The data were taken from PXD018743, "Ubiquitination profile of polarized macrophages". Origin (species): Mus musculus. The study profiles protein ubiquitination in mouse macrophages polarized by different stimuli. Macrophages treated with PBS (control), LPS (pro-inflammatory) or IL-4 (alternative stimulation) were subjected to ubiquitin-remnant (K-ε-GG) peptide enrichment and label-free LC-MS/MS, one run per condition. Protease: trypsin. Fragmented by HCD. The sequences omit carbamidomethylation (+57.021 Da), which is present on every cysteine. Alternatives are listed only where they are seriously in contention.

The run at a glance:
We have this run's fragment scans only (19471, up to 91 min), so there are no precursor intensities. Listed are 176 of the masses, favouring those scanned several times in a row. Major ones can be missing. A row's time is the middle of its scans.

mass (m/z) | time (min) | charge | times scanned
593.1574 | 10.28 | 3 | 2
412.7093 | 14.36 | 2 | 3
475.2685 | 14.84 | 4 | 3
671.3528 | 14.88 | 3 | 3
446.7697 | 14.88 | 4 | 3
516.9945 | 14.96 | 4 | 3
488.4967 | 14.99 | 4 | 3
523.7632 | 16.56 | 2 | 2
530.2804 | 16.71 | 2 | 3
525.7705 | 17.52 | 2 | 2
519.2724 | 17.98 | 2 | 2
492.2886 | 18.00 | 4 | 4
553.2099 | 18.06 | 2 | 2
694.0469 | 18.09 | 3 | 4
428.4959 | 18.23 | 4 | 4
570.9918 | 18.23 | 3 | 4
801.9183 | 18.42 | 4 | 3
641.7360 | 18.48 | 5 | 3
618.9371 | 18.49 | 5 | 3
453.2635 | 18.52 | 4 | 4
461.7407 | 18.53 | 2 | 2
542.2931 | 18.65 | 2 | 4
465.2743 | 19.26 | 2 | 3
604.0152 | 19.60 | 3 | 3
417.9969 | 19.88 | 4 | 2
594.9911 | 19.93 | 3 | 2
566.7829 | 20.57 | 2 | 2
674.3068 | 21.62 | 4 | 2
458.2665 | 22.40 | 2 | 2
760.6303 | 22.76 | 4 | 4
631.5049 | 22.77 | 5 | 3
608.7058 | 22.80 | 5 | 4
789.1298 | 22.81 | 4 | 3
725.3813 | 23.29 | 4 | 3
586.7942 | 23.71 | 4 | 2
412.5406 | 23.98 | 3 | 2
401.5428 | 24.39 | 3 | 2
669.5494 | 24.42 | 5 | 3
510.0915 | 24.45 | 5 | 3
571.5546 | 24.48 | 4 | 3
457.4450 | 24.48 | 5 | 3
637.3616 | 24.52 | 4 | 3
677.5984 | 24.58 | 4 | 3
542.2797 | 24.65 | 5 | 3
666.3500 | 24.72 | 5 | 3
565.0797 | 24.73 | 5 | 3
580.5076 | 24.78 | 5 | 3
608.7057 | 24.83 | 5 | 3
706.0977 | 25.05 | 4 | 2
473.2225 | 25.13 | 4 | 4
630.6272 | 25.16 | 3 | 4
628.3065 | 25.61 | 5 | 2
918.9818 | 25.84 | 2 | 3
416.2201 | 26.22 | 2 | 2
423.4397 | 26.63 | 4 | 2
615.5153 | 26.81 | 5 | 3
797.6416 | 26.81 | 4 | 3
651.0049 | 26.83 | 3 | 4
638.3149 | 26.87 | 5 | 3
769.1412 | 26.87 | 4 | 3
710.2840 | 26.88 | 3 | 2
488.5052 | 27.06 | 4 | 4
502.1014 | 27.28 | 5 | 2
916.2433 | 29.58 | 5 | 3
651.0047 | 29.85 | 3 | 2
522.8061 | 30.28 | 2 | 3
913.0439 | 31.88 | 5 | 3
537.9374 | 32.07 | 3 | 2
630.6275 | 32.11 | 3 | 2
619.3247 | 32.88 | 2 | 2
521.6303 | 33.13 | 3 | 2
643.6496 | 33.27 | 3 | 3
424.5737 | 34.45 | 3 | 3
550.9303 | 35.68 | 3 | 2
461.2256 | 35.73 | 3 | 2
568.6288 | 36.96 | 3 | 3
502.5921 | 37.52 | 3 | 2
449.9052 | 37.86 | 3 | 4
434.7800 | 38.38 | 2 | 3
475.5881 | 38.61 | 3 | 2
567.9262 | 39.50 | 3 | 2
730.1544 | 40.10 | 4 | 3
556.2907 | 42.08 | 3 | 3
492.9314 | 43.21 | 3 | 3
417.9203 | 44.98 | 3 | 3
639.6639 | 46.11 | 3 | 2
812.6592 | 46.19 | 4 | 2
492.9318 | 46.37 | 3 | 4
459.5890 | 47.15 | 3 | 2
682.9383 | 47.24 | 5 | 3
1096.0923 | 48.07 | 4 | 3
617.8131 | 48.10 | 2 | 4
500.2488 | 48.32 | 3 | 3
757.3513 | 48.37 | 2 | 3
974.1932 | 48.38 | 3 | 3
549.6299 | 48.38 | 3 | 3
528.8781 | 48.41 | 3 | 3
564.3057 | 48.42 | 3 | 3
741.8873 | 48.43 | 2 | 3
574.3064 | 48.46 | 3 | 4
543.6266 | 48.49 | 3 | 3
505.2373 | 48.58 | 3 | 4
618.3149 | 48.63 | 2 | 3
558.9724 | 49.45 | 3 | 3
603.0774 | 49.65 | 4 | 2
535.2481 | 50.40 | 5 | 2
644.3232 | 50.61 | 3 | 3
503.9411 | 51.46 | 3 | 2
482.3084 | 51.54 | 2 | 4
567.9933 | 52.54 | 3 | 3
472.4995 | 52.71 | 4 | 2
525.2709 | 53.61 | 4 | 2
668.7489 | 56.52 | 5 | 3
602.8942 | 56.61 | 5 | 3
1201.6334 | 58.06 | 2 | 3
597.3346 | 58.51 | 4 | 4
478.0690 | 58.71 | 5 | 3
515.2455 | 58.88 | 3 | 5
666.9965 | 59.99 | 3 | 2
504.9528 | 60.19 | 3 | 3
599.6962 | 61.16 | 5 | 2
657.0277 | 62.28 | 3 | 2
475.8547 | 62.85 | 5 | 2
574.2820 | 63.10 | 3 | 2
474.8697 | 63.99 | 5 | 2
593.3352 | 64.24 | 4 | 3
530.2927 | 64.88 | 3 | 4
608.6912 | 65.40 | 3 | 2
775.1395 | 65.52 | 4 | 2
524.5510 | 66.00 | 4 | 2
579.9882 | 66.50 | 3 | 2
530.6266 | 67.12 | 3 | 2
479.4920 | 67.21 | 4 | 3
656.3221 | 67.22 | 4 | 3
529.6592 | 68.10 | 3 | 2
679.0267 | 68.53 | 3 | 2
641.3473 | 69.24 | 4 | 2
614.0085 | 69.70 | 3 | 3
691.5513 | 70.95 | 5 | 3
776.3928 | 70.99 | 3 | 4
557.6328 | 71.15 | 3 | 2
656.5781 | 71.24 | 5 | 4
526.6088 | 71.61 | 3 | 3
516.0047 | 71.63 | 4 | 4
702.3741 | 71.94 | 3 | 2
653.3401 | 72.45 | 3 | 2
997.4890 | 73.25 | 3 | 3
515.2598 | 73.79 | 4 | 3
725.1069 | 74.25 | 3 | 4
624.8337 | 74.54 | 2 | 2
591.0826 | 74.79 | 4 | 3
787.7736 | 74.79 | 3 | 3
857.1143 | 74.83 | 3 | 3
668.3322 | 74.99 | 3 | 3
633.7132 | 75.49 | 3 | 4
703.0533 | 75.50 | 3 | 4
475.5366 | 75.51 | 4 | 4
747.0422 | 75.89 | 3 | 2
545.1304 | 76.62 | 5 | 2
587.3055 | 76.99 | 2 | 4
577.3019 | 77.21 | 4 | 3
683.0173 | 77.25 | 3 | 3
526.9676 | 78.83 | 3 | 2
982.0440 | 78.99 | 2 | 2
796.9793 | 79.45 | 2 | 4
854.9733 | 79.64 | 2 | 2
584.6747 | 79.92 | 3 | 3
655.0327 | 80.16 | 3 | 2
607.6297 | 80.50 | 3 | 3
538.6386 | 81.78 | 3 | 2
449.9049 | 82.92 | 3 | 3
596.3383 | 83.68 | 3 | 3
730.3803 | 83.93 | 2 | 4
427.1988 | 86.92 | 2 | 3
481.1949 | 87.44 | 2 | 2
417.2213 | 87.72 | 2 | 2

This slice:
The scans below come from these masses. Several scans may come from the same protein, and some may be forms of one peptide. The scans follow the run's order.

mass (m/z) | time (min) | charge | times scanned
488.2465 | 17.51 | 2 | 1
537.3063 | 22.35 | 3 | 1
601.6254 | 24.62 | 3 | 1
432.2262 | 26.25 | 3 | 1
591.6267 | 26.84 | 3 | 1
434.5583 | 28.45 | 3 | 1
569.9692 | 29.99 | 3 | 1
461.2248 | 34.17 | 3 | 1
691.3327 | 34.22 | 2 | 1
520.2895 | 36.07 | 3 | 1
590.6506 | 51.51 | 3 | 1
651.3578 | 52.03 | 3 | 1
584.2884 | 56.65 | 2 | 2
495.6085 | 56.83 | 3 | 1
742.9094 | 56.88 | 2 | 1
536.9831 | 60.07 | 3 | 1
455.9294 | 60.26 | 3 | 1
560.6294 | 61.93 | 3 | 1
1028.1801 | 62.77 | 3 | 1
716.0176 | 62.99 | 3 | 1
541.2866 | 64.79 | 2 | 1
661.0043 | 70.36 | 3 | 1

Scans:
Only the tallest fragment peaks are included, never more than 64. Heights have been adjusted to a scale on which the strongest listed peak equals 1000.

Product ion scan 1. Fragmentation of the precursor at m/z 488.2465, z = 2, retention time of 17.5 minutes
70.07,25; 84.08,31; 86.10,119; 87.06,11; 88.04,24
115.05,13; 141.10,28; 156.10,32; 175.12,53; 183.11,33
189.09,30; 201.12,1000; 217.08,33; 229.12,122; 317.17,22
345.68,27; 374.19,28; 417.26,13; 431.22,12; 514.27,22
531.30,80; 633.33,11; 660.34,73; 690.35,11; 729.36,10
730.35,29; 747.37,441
Top candidate: DISENK[GG]R (prob. 0.99)
From: Heat shock cognate 71 kDa protein (Hspa8, P63017)
Assignments: 86.10 -> Imm-L/I, 87.06 -> Imm-N, 88.04 -> a1, 175.12 -> y1, 189.09 -> int. SE-CO, 201.12 -> a2, 217.08 -> int. SE, 229.12 -> b2, 374.19 -> y5^2, 417.26 -> y2, 514.27 -> y3-NH3, 531.30 -> y3, 660.34 -> y4, 729.36 -> y5-H2O, 730.35 -> y5-NH3, 747.37 -> y5

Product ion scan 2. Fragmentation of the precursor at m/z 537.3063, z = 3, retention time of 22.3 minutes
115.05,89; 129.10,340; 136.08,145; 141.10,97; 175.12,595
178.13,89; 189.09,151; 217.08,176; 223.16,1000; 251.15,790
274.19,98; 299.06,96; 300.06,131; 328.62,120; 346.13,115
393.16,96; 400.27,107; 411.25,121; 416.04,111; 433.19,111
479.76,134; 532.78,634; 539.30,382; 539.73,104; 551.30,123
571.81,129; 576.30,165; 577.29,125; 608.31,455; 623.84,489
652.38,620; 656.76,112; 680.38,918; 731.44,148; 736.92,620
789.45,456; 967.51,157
Top candidate: HLISQK[GG]HLQHVR (prob. 0.99)
From: Chitobiosyldiphosphodolichol beta-mannosyltransferase (Alg1, Q921Q3)
Assignments: 175.12 -> y1, 223.16 -> a2, 251.15 -> b2, 274.19 -> y2, 411.25 -> y3, 479.76 -> b7^2, 539.30 -> y4, 571.81 -> y8-NH3^2, 623.84 -> y9^2, 652.38 -> y5, 680.38 -> y10^2, 736.92 -> y11^2, 789.45 -> y6

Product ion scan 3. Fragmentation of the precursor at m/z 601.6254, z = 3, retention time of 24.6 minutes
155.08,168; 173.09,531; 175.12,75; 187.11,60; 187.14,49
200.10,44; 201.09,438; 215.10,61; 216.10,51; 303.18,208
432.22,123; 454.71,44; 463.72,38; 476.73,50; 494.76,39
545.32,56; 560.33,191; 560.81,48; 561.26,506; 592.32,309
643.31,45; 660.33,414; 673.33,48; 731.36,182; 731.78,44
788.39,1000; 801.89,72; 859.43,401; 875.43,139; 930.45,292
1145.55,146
Top candidate: AETGGK[GG]SQAAGAVEEQR (prob. 0.99)
From: Protein KTI12 homolog (Kti12, Q9D1R2)
Assignments: 173.09 -> a2, 175.12 -> y1, 200.10 -> int. QA, 201.09 -> b2, 216.10 -> int. SQ, 303.18 -> y2, 432.22 -> y3, 463.72 -> b9-H2O^2, 561.26 -> y4, 660.33 -> y5, 731.36 -> y6, 788.39 -> y7, 801.89 -> y15^2, 859.43 -> y8, 930.45 -> y9, 1145.55 -> y11

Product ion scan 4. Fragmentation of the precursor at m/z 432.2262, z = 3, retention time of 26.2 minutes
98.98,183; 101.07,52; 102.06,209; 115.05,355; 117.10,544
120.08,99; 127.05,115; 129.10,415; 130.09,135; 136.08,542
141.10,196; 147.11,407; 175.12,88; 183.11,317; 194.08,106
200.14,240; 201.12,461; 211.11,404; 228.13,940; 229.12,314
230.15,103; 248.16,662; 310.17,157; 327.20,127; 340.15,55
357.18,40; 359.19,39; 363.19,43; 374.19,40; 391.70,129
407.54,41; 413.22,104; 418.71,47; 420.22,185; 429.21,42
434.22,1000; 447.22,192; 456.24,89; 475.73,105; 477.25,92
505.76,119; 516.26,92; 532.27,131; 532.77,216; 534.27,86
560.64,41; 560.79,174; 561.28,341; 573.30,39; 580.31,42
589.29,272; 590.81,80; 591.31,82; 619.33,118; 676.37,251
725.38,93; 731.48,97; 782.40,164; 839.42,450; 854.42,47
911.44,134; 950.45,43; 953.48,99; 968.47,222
Top candidate: VQVEYK[GG]GETK (prob. 0.99)
From: Heat shock cognate 71 kDa protein (Hspa8, P63017)
Assignments: 101.07 -> Imm-Q, 102.06 -> Imm-E, 129.10 -> y1-H2O, 130.09 -> y1-NH3, 136.08 -> Imm-Y, 147.11 -> y1, 200.14 -> a2, 201.12 -> int. VE-CO, 211.11 -> b2-NH3, 228.13 -> b2, 229.12 -> int. VE, 230.15 -> y2-H2O, 248.16 -> y2, 310.17 -> b3-NH3, 327.20 -> b3, 357.18 -> int. QVE, 359.19 -> y3-H2O, 420.22 -> y6^2, 429.21 -> int. K[GG]GE, 434.22 -> y4, 456.24 -> b4, 475.73 -> y7-H2O^2, 534.27 -> y8^2, 589.29 -> y9-H2O^2, 676.37 -> y5, 839.42 -> y6, 950.45 -> y7-H2O, 968.47 -> y7

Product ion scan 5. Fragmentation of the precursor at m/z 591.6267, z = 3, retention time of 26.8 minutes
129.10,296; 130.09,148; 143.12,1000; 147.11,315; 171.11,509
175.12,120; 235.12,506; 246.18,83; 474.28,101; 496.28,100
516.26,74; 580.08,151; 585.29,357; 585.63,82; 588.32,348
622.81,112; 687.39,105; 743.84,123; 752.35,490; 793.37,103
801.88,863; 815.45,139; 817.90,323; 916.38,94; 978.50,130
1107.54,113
Top candidate: AVVGSDHEYQVNGK[GG]R (prob. 0.99)
From: Septin-9 (Septin9, Q80UG5)
Assignments: 143.12 -> a2, 171.11 -> b2, 175.12 -> y1, 474.28 -> y3, 585.63 -> precursor-H2O^3, 588.32 -> y4, 622.81 -> y9^2, 687.39 -> y5, 743.84 -> y12-NH3^2, 752.35 -> y12^2, 793.37 -> y13-NH3^2, 801.88 -> y13^2, 815.45 -> y6, 978.50 -> y7, 1107.54 -> y8

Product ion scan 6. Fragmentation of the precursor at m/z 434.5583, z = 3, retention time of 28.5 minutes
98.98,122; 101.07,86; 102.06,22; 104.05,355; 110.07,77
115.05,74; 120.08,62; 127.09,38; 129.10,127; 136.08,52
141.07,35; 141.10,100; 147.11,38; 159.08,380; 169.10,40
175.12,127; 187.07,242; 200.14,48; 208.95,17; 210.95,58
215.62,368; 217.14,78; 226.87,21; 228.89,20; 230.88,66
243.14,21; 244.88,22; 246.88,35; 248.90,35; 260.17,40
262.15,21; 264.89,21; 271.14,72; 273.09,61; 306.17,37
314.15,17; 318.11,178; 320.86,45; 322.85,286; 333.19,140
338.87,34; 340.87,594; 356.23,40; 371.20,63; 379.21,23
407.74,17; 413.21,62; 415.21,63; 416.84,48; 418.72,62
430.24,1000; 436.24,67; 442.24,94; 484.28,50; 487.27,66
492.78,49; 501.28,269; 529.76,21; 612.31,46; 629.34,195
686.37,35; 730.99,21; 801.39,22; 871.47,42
Top candidate: DAMLK[GG]QAPASR (prob. 0.99)
From: Septin-9 (Septin9, Q80UG5)
Assignments: 101.07 -> Imm-Q, 104.05 -> Imm-M, 141.10 -> int. AP-CO, 159.08 -> a2, 169.10 -> int. AP, 175.12 -> y1, 187.07 -> b2, 215.62 -> y4^2, 262.15 -> y2, 306.17 -> y6-H2O^2, 318.11 -> b3, 333.19 -> y3, 356.23 -> int. LK[GG], 371.20 -> int. K[GG]Q, 413.21 -> y4-NH3, 430.24 -> y4, 436.24 -> y7^2, 442.24 -> int. K[GG]QA, 487.27 -> int. MLK[GG], 492.78 -> y8^2, 501.28 -> y5, 612.31 -> y6-NH3, 629.34 -> y6, 801.39 -> b6, 871.47 -> y7

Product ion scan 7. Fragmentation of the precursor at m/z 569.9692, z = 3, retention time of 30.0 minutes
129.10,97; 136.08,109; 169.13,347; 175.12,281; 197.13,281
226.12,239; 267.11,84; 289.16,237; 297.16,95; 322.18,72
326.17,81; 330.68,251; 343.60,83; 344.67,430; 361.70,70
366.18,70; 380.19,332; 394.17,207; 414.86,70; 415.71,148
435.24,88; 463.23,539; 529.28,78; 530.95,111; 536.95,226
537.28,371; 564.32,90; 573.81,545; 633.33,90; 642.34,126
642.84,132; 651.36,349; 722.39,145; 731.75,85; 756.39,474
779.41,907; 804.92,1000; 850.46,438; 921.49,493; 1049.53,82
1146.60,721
Top candidate: VPVEHPQAAGASK[GG]FR (prob. 0.99)
From: Leucine-rich repeat and WD repeat-containing protein 1 (LRWD1, Q8BUI3)
Assignments: 169.13 -> a2, 175.12 -> y1, 197.13 -> b2, 226.12 -> int. PQ, 267.11 -> int. EH, 297.16 -> int. PQA, 322.18 -> y2, 361.70 -> y5^2, 366.18 -> int. VEH, 463.23 -> int. PVEH, 529.28 -> b11^2, 536.95 -> y14^3, 537.28 -> y14^3 isotope, 564.32 -> y3, 573.81 -> y10^2, 633.33 -> y11-H2O^2, 642.34 -> y11^2, 642.84 -> y11^2 isotope, 651.36 -> y4, 722.39 -> y5, 756.39 -> y13^2, 779.41 -> y6, 804.92 -> y14^2, 850.46 -> y7, 921.49 -> y8, 1146.60 -> y10

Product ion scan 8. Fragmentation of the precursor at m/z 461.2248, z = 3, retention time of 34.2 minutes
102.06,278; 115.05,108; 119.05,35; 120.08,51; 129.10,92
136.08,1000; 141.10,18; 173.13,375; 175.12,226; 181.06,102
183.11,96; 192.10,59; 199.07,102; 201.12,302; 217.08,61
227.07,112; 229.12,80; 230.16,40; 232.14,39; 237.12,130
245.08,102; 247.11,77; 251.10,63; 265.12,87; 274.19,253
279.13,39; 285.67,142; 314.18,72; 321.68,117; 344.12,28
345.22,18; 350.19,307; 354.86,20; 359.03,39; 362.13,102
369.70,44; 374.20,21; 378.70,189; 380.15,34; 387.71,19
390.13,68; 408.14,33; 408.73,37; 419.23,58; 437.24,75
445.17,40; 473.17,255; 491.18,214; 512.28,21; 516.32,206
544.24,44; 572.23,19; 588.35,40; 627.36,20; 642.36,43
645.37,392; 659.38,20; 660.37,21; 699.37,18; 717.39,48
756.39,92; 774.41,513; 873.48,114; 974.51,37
Top candidate: EDYTVEEK[GG]VR (prob. 0.99)
From: E3 ubiquitin-protein ligase RNF115 (Rnf115, Q9D0C1)
Assignments: 102.06 -> a1, 136.08 -> Imm-Y, 173.13 -> int. TV-CO, 175.12 -> y1, 183.11 -> int. TV-H2O, 201.12 -> int. TV, 217.08 -> a2, 227.07 -> b2-H2O, 229.12 -> int. VE, 237.12 -> int. YT-CO, 245.08 -> b2, 247.11 -> int. YT-H2O, 265.12 -> int. YT, 274.19 -> y2, 314.18 -> y4-H2O^2, 378.70 -> y5-H2O^2, 380.15 -> a3, 387.71 -> y5^2, 390.13 -> b3-H2O, 408.14 -> b3, 437.24 -> y6^2, 491.18 -> b4-H2O, 516.32 -> y3, 645.37 -> y4, 756.39 -> y5-H2O, 774.41 -> y5, 873.48 -> y6

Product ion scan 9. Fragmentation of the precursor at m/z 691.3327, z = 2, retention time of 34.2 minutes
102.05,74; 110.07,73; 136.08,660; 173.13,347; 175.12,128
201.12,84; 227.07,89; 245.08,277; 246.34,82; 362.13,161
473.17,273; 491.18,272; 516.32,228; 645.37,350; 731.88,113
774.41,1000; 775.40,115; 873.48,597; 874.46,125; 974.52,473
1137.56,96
The same neutral mass as scan 8, at another charge and at about the same time. The peaks in common include that scan's b2, y1, y3, y4, y5 and y6.
Top candidate: EDYTVEEK[GG]VR (prob. 0.99)
From: E3 ubiquitin-protein ligase RNF115 (Rnf115, Q9D0C1)
Assignments: 102.05 -> a1, 136.08 -> Imm-Y, 173.13 -> int. TV-CO, 175.12 -> y1, 201.12 -> int. TV, 227.07 -> b2-H2O, 245.08 -> b2, 491.18 -> b4-H2O, 516.32 -> y3, 645.37 -> y4, 774.41 -> y5, 873.48 -> y6, 974.52 -> y7

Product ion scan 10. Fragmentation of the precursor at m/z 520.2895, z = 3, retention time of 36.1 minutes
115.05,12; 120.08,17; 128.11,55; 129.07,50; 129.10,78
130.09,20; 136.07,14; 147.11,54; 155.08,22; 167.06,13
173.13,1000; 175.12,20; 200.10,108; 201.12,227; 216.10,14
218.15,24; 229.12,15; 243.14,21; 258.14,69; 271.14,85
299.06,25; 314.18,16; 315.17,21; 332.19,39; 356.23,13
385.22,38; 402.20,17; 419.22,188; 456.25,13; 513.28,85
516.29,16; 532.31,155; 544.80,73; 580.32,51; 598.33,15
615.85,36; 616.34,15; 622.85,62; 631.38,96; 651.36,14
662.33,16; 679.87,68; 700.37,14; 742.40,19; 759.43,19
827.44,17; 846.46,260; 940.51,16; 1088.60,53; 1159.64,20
Top candidate: SIGAAAK[GG]SQVISNAK (prob. 0.99)
From: Heat shock 70 kDa protein 4 (Hspa4, Q61316)
Assignments: 129.07 -> int. GA, 129.10 -> y1-H2O, 130.09 -> y1-NH3, 147.11 -> y1, 173.13 -> a2, 200.10 -> int. GAA, 201.12 -> b2, 216.10 -> int. SQ, 218.15 -> y2, 258.14 -> b3, 271.14 -> int. GAAA, 314.18 -> y3-H2O, 315.17 -> y3-NH3, 332.19 -> y3, 402.20 -> y4-NH3, 419.22 -> y4, 532.31 -> y5, 544.80 -> y9^2, 580.32 -> y10^2, 615.85 -> y11^2, 631.38 -> y6, 651.36 -> y12^2, 679.87 -> y13^2, 742.40 -> y7-NH3, 759.43 -> y7, 846.46 -> y8, 1088.60 -> y9, 1159.64 -> y10

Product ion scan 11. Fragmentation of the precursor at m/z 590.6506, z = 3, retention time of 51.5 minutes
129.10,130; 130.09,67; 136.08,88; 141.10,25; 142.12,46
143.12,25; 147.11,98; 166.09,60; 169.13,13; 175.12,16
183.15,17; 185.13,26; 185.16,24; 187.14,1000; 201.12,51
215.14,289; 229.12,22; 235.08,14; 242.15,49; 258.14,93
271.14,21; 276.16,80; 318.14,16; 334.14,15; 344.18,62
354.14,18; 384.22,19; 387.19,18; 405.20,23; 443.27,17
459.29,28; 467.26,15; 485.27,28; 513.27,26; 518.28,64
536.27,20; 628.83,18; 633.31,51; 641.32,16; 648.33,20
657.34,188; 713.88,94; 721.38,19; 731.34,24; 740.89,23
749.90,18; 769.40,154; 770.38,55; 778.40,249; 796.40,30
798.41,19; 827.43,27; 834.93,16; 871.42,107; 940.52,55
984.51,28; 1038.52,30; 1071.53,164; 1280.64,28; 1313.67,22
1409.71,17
Top candidate: TIEIK[GG]SITHDIEEK (prob. 0.90)
From: Septin-9 (Septin9, Q80UG5)
Assignments: 129.10 -> y1-H2O, 130.09 -> y1-NH3, 147.11 -> y1, 187.14 -> a2, 201.12 -> int. SI, 215.14 -> b2, 229.12 -> int. DI, 258.14 -> y2-H2O, 276.16 -> y2, 344.18 -> b3, 387.19 -> y3-H2O, 405.20 -> y3, 467.26 -> int. EIK[GG]-H2O, 485.27 -> int. EIK[GG], 518.28 -> y4, 536.27 -> y9^2, 633.31 -> y5, 648.33 -> y10-H2O^2, 657.34 -> y10^2, 713.88 -> y11^2, 769.40 -> b6-NH3, 770.38 -> y6, 778.40 -> y12^2, 834.93 -> y13^2, 871.42 -> y7, 984.51 -> y8, 1071.53 -> y9, 1313.67 -> y10, 1409.71 -> y11-NH3

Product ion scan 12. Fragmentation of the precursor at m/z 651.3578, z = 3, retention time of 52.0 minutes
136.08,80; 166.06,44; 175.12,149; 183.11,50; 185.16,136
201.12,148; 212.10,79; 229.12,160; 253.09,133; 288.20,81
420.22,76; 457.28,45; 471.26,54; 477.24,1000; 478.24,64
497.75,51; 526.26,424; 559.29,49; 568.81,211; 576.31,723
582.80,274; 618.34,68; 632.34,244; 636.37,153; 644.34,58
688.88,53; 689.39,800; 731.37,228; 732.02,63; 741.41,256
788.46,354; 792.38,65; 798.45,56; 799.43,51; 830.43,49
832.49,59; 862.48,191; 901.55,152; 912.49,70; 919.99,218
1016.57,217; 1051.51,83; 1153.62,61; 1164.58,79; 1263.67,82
Top candidate: LDK[GG]SQIHDIVLVGGSTR (prob. 0.99)
From: Heat shock cognate 71 kDa protein (Hspa8, P63017)
Assignments: 175.12 -> y1, 201.12 -> a2, 229.12 -> b2, 253.09 -> int. HD, 420.22 -> y4, 471.26 -> b3, 477.24 -> y5, 526.26 -> b8^2, 559.29 -> y6-NH3, 568.81 -> y11-NH3^2, 576.31 -> y6, 582.80 -> b9^2, 632.34 -> b10^2, 688.88 -> b11^2, 689.39 -> y7, 741.41 -> y14^2, 788.46 -> y8, 799.43 -> b6, 830.43 -> b15-NH3^2, 862.48 -> y15^2, 901.55 -> y9, 919.99 -> y16^2, 1016.57 -> y10, 1051.51 -> b8, 1153.62 -> y11, 1263.67 -> b10

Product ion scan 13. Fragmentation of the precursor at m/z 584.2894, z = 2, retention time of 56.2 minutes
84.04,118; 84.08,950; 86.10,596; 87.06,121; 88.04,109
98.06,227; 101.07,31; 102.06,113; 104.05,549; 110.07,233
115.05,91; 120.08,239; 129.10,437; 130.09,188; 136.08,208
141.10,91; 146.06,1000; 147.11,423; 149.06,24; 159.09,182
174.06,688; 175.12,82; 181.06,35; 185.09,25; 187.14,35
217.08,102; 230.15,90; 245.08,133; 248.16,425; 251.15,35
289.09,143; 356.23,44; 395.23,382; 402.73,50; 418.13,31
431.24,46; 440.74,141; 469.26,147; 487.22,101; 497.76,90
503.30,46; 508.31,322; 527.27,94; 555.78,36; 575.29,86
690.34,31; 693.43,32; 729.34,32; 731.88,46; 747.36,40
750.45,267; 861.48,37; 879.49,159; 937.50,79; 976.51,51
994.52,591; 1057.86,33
Top candidate: [Acetyl]-MDEK[GG]LFTK (prob. 0.99)
From: Serine/threonine-protein phosphatase 2A catalytic subunit alpha isoform (Ppp2ca, P63330)
Assignments: 84.04 -> Imm-E-H2O, 84.08 -> Imm-K-NH3, 86.10 -> Imm-L/I, 88.04 -> Imm-D, 102.06 -> Imm-E, 104.05 -> Imm-M, 120.08 -> Imm-F, 129.10 -> y1-H2O, 130.09 -> y1-NH3, 146.06 -> a1, 147.11 -> y1, 174.06 -> b1, 217.08 -> int. DE-CO, 230.15 -> y2-H2O, 245.08 -> int. DE, 248.16 -> y2, 289.09 -> b2, 356.23 -> int. K[GG]L, 395.23 -> y3, 418.13 -> b3, 431.24 -> y6-H2O^2, 487.22 -> int. DEK[GG], 497.76 -> y7^2, 503.30 -> int. K[GG]LF, 508.31 -> y4, 575.29 -> precursor-H2O^2, 750.45 -> y5, 861.48 -> y6-H2O, 879.49 -> y6, 976.51 -> y7-H2O, 994.52 -> y7

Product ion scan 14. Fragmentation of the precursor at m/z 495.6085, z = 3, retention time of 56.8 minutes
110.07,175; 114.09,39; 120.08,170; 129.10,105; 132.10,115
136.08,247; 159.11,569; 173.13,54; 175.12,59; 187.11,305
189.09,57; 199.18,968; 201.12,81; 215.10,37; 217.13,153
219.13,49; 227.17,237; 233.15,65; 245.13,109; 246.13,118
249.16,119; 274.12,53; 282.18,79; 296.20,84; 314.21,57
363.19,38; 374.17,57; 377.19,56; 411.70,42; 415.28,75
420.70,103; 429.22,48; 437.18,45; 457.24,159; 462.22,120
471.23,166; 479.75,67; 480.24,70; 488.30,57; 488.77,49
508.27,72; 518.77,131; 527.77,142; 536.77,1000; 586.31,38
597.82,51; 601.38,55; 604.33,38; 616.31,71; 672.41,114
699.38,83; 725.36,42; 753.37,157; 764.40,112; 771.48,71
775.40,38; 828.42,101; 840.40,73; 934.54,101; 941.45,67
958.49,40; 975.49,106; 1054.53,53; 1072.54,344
Top candidate: LLSVPFEK[GG]HSTL (prob. 0.99)
From: 6-phosphogluconolactonase (Pgls, Q9CQ60)
Assignments: 110.07 -> Imm-H, 114.09 -> y1-H2O, 120.08 -> Imm-F, 132.10 -> y1, 159.11 -> int. SV-CO, 173.13 -> int. LS-CO, 187.11 -> int. SV, 189.09 -> int. ST, 199.18 -> a2, 201.12 -> int. LS, 217.13 -> int. PF-CO, 227.17 -> b2, 233.15 -> y2, 245.13 -> int. PF, 296.20 -> b3-H2O, 314.21 -> b3, 374.17 -> int. PFE, 457.24 -> y4, 527.77 -> y8-H2O^2, 536.77 -> y8^2, 586.31 -> y9^2, 616.31 -> int. PFEK[GG], 699.38 -> y5, 753.37 -> int. PFEK[GG]H, 828.42 -> y6, 840.40 -> int. PFEK[GG]HS, 975.49 -> y7, 1054.53 -> y8-H2O, 1072.54 -> y8

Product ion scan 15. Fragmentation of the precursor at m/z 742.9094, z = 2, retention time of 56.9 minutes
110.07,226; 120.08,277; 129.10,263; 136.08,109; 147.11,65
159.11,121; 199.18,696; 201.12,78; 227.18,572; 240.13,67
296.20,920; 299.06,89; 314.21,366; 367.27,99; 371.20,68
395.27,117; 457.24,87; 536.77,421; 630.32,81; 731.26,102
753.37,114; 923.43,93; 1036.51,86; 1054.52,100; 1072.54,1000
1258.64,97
The same neutral mass as scan 14, in a different charge state and at about the same time. Shared peaks include scan 14's b2, b3, y4, y8 and y8^2.
Top candidate: LLSVPFEK[GG]HSTL (prob. 0.90)
From: 6-phosphogluconolactonase (Pgls, Q9CQ60)
Assignments: 110.07 -> Imm-H, 120.08 -> Imm-F, 199.18 -> a2, 201.12 -> int. LS, 227.18 -> b2, 296.20 -> b3-H2O, 314.21 -> b3, 395.27 -> b4-H2O, 457.24 -> y4, 536.77 -> y8^2, 753.37 -> int. PFEK[GG]H, 1054.52 -> y8-H2O, 1072.54 -> y8, 1258.64 -> y10

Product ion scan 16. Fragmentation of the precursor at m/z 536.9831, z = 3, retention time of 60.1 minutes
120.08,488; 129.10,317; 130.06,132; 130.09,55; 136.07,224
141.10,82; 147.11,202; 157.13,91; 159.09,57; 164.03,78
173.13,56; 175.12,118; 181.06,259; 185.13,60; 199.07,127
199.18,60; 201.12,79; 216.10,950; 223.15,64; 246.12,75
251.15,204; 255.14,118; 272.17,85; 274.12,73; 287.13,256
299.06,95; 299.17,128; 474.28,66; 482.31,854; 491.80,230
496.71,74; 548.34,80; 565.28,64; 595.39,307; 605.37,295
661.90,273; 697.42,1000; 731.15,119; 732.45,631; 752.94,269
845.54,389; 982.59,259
Top candidate: SQALNIHLHLPLPR (prob. 0.99)
From: AP-4 complex subunit mu-1 (Ap4m1, Q9JKC7)
Assignments: 157.13 -> int. AL-CO, 175.12 -> y1, 185.13 -> int. AL, 199.07 -> b2-NH3, 216.10 -> b2, 223.15 -> int. IH-CO, 251.15 -> int. IH, 255.14 -> y2-NH3, 272.17 -> y2, 287.13 -> b3, 299.17 -> int. ALN, 482.31 -> y4, 491.80 -> y8^2, 548.34 -> y9^2, 595.39 -> y5, 605.37 -> y10^2, 661.90 -> y11^2, 697.42 -> y12^2, 732.45 -> y6, 752.94 -> y13-NH3^2, 845.54 -> y7, 982.59 -> y8

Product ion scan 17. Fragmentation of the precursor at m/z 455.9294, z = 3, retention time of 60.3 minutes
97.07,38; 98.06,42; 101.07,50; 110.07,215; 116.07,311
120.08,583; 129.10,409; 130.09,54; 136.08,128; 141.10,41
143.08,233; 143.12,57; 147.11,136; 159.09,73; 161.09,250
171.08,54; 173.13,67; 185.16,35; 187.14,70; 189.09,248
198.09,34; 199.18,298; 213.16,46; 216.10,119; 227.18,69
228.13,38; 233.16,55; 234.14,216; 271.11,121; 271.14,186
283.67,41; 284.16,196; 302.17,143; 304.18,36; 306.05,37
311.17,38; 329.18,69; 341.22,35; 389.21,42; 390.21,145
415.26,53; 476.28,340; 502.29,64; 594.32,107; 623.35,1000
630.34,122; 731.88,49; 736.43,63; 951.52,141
Top candidate: STLINTLFK[GG]SK (prob. 0.99)
From: Septin-9 (Septin9, Q80UG5)
Assignments: 120.08 -> Imm-F, 129.10 -> y1-H2O, 130.09 -> y1-NH3, 147.11 -> y1, 161.09 -> a2, 171.08 -> b2-H2O, 189.09 -> b2, 198.09 -> int. NT-H2O, 199.18 -> int. LI-CO, 216.10 -> int. NT, 227.18 -> int. LI, 228.13 -> int. IN, 234.14 -> y2, 284.16 -> b3-H2O, 302.17 -> b3, 311.17 -> int. INT-H2O, 329.18 -> int. INT, 341.22 -> int. LIN, 390.21 -> int. FK[GG], 415.26 -> b4, 476.28 -> y3, 623.35 -> y4, 630.34 -> b6, 736.43 -> y5, 951.52 -> y7

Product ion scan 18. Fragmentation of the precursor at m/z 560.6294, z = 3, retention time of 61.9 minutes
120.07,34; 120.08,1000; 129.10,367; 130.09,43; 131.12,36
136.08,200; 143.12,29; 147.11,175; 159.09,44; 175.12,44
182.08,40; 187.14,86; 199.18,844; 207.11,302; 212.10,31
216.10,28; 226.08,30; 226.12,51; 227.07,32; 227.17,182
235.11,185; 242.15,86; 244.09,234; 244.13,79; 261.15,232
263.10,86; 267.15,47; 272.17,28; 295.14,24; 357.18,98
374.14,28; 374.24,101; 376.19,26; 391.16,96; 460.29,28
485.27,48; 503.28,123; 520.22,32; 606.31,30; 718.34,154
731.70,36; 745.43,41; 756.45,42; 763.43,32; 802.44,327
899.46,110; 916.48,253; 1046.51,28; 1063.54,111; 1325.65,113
Top candidate: LLQDFFNGK[GG]ELNK (prob. 0.99)
From: Heat shock cognate 71 kDa protein (Hspa8, P63017) (or a close relative)
Assignments: 120.08 -> Imm-F, 129.10 -> y1-H2O, 130.09 -> y1-NH3, 147.11 -> y1, 199.18 -> a2, 216.10 -> int. QD-CO, 227.17 -> b2, 235.11 -> int. DF-CO, 242.15 -> int. LQ, 244.09 -> int. QD, 244.13 -> y2-NH3, 261.15 -> y2, 263.10 -> int. DF, 357.18 -> int. LQD, 374.24 -> y3, 391.16 -> int. QDF, 485.27 -> y4-H2O, 503.28 -> y4, 802.44 -> y6, 899.46 -> y7-NH3, 916.48 -> y7, 1063.54 -> y8, 1325.65 -> y10

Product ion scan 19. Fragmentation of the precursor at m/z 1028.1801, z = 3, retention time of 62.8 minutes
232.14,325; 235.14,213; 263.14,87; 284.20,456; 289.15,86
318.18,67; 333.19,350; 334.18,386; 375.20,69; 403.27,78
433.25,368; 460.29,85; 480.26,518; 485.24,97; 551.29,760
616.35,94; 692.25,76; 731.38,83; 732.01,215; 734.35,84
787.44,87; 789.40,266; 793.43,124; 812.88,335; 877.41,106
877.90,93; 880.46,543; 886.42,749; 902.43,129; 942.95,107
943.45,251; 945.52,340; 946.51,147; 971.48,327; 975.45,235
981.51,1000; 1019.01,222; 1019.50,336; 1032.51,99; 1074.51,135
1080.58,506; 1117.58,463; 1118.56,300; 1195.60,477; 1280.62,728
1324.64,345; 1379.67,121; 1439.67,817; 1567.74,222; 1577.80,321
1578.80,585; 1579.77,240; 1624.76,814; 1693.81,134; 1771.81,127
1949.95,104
Top candidate: AVYVVDDASVLGAQDPTVYGDSAGEK[GG]ALR isolated at M+2 (prob. 0.90)
From: Protein KTI12 homolog (Kti12, Q9D1R2)
Assignments: 334.18 -> b3, 433.25 -> b4, 787.44 -> y6, 789.40 -> y14^2, 902.43 -> b9-H2O, 945.52 -> y8, 1019.50 -> b10, 1117.58 -> y10, 1280.62 -> y11, 1324.64 -> y25^2, 1379.67 -> y12, 1577.80 -> y14, 1578.80 -> y14 isotope

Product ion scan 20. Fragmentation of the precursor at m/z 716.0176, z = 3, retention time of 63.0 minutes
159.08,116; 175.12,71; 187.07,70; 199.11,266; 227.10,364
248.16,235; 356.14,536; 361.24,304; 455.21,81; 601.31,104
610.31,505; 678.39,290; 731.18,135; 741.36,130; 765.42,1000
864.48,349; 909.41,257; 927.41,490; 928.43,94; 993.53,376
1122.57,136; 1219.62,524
Top candidate: GETK[GG]SFYPEEVSSMVLTK (prob. 0.99)
From: Heat shock cognate 71 kDa protein (Hspa8, P63017)
Assignments: 159.08 -> a2, 187.07 -> b2, 199.11 -> int. PE-CO, 227.10 -> int. PE, 248.16 -> y2, 356.14 -> int. PEE, 361.24 -> y3, 455.21 -> b7-H2O^2, 601.31 -> y11-H2O^2, 610.31 -> y11^2, 678.39 -> y6, 765.42 -> y7, 864.48 -> y8, 909.41 -> b7-H2O, 927.41 -> b7, 993.53 -> y9, 1122.57 -> y10, 1219.62 -> y11

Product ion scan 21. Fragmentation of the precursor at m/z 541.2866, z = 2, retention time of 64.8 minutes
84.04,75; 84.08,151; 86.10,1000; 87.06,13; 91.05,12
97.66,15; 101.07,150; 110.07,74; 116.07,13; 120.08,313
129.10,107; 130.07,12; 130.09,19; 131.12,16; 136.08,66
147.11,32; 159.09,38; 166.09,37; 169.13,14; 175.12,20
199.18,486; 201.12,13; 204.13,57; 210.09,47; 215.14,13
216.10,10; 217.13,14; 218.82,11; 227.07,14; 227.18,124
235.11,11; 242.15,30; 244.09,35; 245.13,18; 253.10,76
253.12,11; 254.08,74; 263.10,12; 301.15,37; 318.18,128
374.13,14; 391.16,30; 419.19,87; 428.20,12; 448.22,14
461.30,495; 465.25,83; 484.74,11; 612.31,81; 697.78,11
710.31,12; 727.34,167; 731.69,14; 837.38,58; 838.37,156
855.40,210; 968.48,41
Against scan 18, the neutral mass is about 598.31 Da lighter. Recurring here: that scan's b2 and y1. Shifted by that mass: that scan's y6 to 204.13 (y2 here), y7 to 318.18 (y3 here), y8 to 465.25 (y4 here), y10 to 727.34 (y6 here).
Top candidate: LLQDFFNGK (prob. 0.99)
From: Heat shock cognate 71 kDa protein (Hspa8, P63017) (or a close relative)
Assignments: 84.04 -> Imm-Q-NH3, 84.08 -> Imm-K-NH3, 86.10 -> Imm-L/I, 87.06 -> Imm-N, 101.07 -> Imm-Q, 120.08 -> Imm-F, 129.10 -> y1-H2O, 130.09 -> y1-NH3, 147.11 -> y1, 199.18 -> a2, 204.13 -> y2, 216.10 -> int. QD-CO, 227.18 -> b2, 235.11 -> int. DF-CO, 242.15 -> int. LQ, 244.09 -> int. QD, 263.10 -> int. DF, 301.15 -> y3-NH3, 318.18 -> y3, 391.16 -> int. QDF, 419.19 -> y7-H2O^2, 428.20 -> y7^2, 448.22 -> y4-NH3, 465.25 -> y4, 484.74 -> y8^2, 612.31 -> y5, 710.31 -> y6-NH3, 727.34 -> y6, 837.38 -> y7-H2O, 838.37 -> y7-NH3, 855.40 -> y7, 968.48 -> y8

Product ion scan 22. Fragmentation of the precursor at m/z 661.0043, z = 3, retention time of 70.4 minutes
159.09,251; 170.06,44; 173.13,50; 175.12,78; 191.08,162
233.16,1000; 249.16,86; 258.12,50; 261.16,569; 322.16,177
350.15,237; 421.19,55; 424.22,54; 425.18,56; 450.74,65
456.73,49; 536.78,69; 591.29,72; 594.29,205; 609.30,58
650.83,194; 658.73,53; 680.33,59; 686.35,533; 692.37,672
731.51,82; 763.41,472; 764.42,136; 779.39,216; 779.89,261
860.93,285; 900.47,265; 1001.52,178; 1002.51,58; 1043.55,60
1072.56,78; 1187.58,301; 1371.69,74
Top candidate: FLYWAIDATHAPVYASR (prob. 0.99)
From: N-acetylgalactosamine-6-sulfatase (Galns, Q571E4)
Assignments: 159.09 -> Imm-W, 175.12 -> y1, 233.16 -> a2, 258.12 -> int. WA, 261.16 -> b2, 322.16 -> int. YW-CO, 350.15 -> int. YW, 421.19 -> int. YWA, 424.22 -> b3, 425.18 -> int. DATH, 450.74 -> y8^2, 536.78 -> y10^2, 594.29 -> y11^2, 650.83 -> y12^2, 686.35 -> y13^2, 692.37 -> y6, 763.41 -> y7, 779.39 -> y14^2, 779.89 -> y14^2 isotope, 860.93 -> y15^2, 900.47 -> y8, 1001.52 -> y9, 1072.56 -> y10, 1187.58 -> y11, 1371.69 -> y13

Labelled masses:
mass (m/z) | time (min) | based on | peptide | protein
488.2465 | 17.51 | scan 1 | DISENK[GG]R | Hspa8
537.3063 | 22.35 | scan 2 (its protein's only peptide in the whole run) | HLISQK[GG]HLQHVR | Alg1 (rests on one peptide)
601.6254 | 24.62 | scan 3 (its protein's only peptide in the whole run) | AETGGK[GG]SQAAGAVEEQR | Kti12 (rests on one peptide)
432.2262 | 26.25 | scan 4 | VQVEYK[GG]GETK | Hspa8
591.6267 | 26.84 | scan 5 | AVVGSDHEYQVNGK[GG]R | Septin9
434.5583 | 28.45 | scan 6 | DAMLK[GG]QAPASR | Septin9
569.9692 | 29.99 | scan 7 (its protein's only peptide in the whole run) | VPVEHPQAAGASK[GG]FR | LRWD1 (rests on one peptide)
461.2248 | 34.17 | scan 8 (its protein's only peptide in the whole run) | EDYTVEEK[GG]VR | Rnf115 (rests on one peptide)
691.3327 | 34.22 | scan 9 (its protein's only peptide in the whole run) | EDYTVEEK[GG]VR | Rnf115 (rests on one peptide)
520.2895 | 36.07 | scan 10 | SIGAAAK[GG]SQVISNAK | Hspa4
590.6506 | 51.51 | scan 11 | TIEIK[GG]SITHDIEEK | Septin9
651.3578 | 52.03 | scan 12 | LDK[GG]SQIHDIVLVGGSTR | Hspa8
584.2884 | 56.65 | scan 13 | [Acetyl]-MDEK[GG]LFTK | Ppp2ca
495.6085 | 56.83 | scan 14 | LLSVPFEK[GG]HSTL | Pgls
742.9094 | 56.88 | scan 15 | LLSVPFEK[GG]HSTL | Pgls
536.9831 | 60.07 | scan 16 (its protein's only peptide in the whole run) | SQALNIHLHLPLPR | Ap4m1 (rests on one peptide)
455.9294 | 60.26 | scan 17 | STLINTLFK[GG]SK | Septin9
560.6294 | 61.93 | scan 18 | LLQDFFNGK[GG]ELNK | Hspa8 (or a close relative)
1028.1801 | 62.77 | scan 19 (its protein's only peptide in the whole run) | AVYVVDDASVLGAQDPTVYGDSAGEK[GG]ALR isolated at M+2 | Kti12 (rests on one peptide)
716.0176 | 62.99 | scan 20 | GETK[GG]SFYPEEVSSMVLTK | Hspa8
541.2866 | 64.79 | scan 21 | LLQDFFNGK | Hspa8 (or a close relative)
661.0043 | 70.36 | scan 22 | FLYWAIDATHAPVYASR | Galns

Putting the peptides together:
- Scans 1, 4, 12, 18, 20 and 21: 6 peptides of Heat shock cognate 71 kDa protein (Hspa8, P63017). These scans cover residues 103-126, 252-258, 326-342 and 349-361 of its 646 residues. 2 of the peptides could also come from a close relative.
- Scans 3 and 19: 2 peptides of Protein KTI12 homolog (Kti12, Q9D1R2). These scans cover residues 31-59 and 138-154 of its 351 residues.
- Scans 5, 6, 11 and 17: 4 peptides of Septin-9 (Septin9, Q80UG5). These scans cover residues 256-266, 310-320, 337-350 and 496-510 of its 583 residues.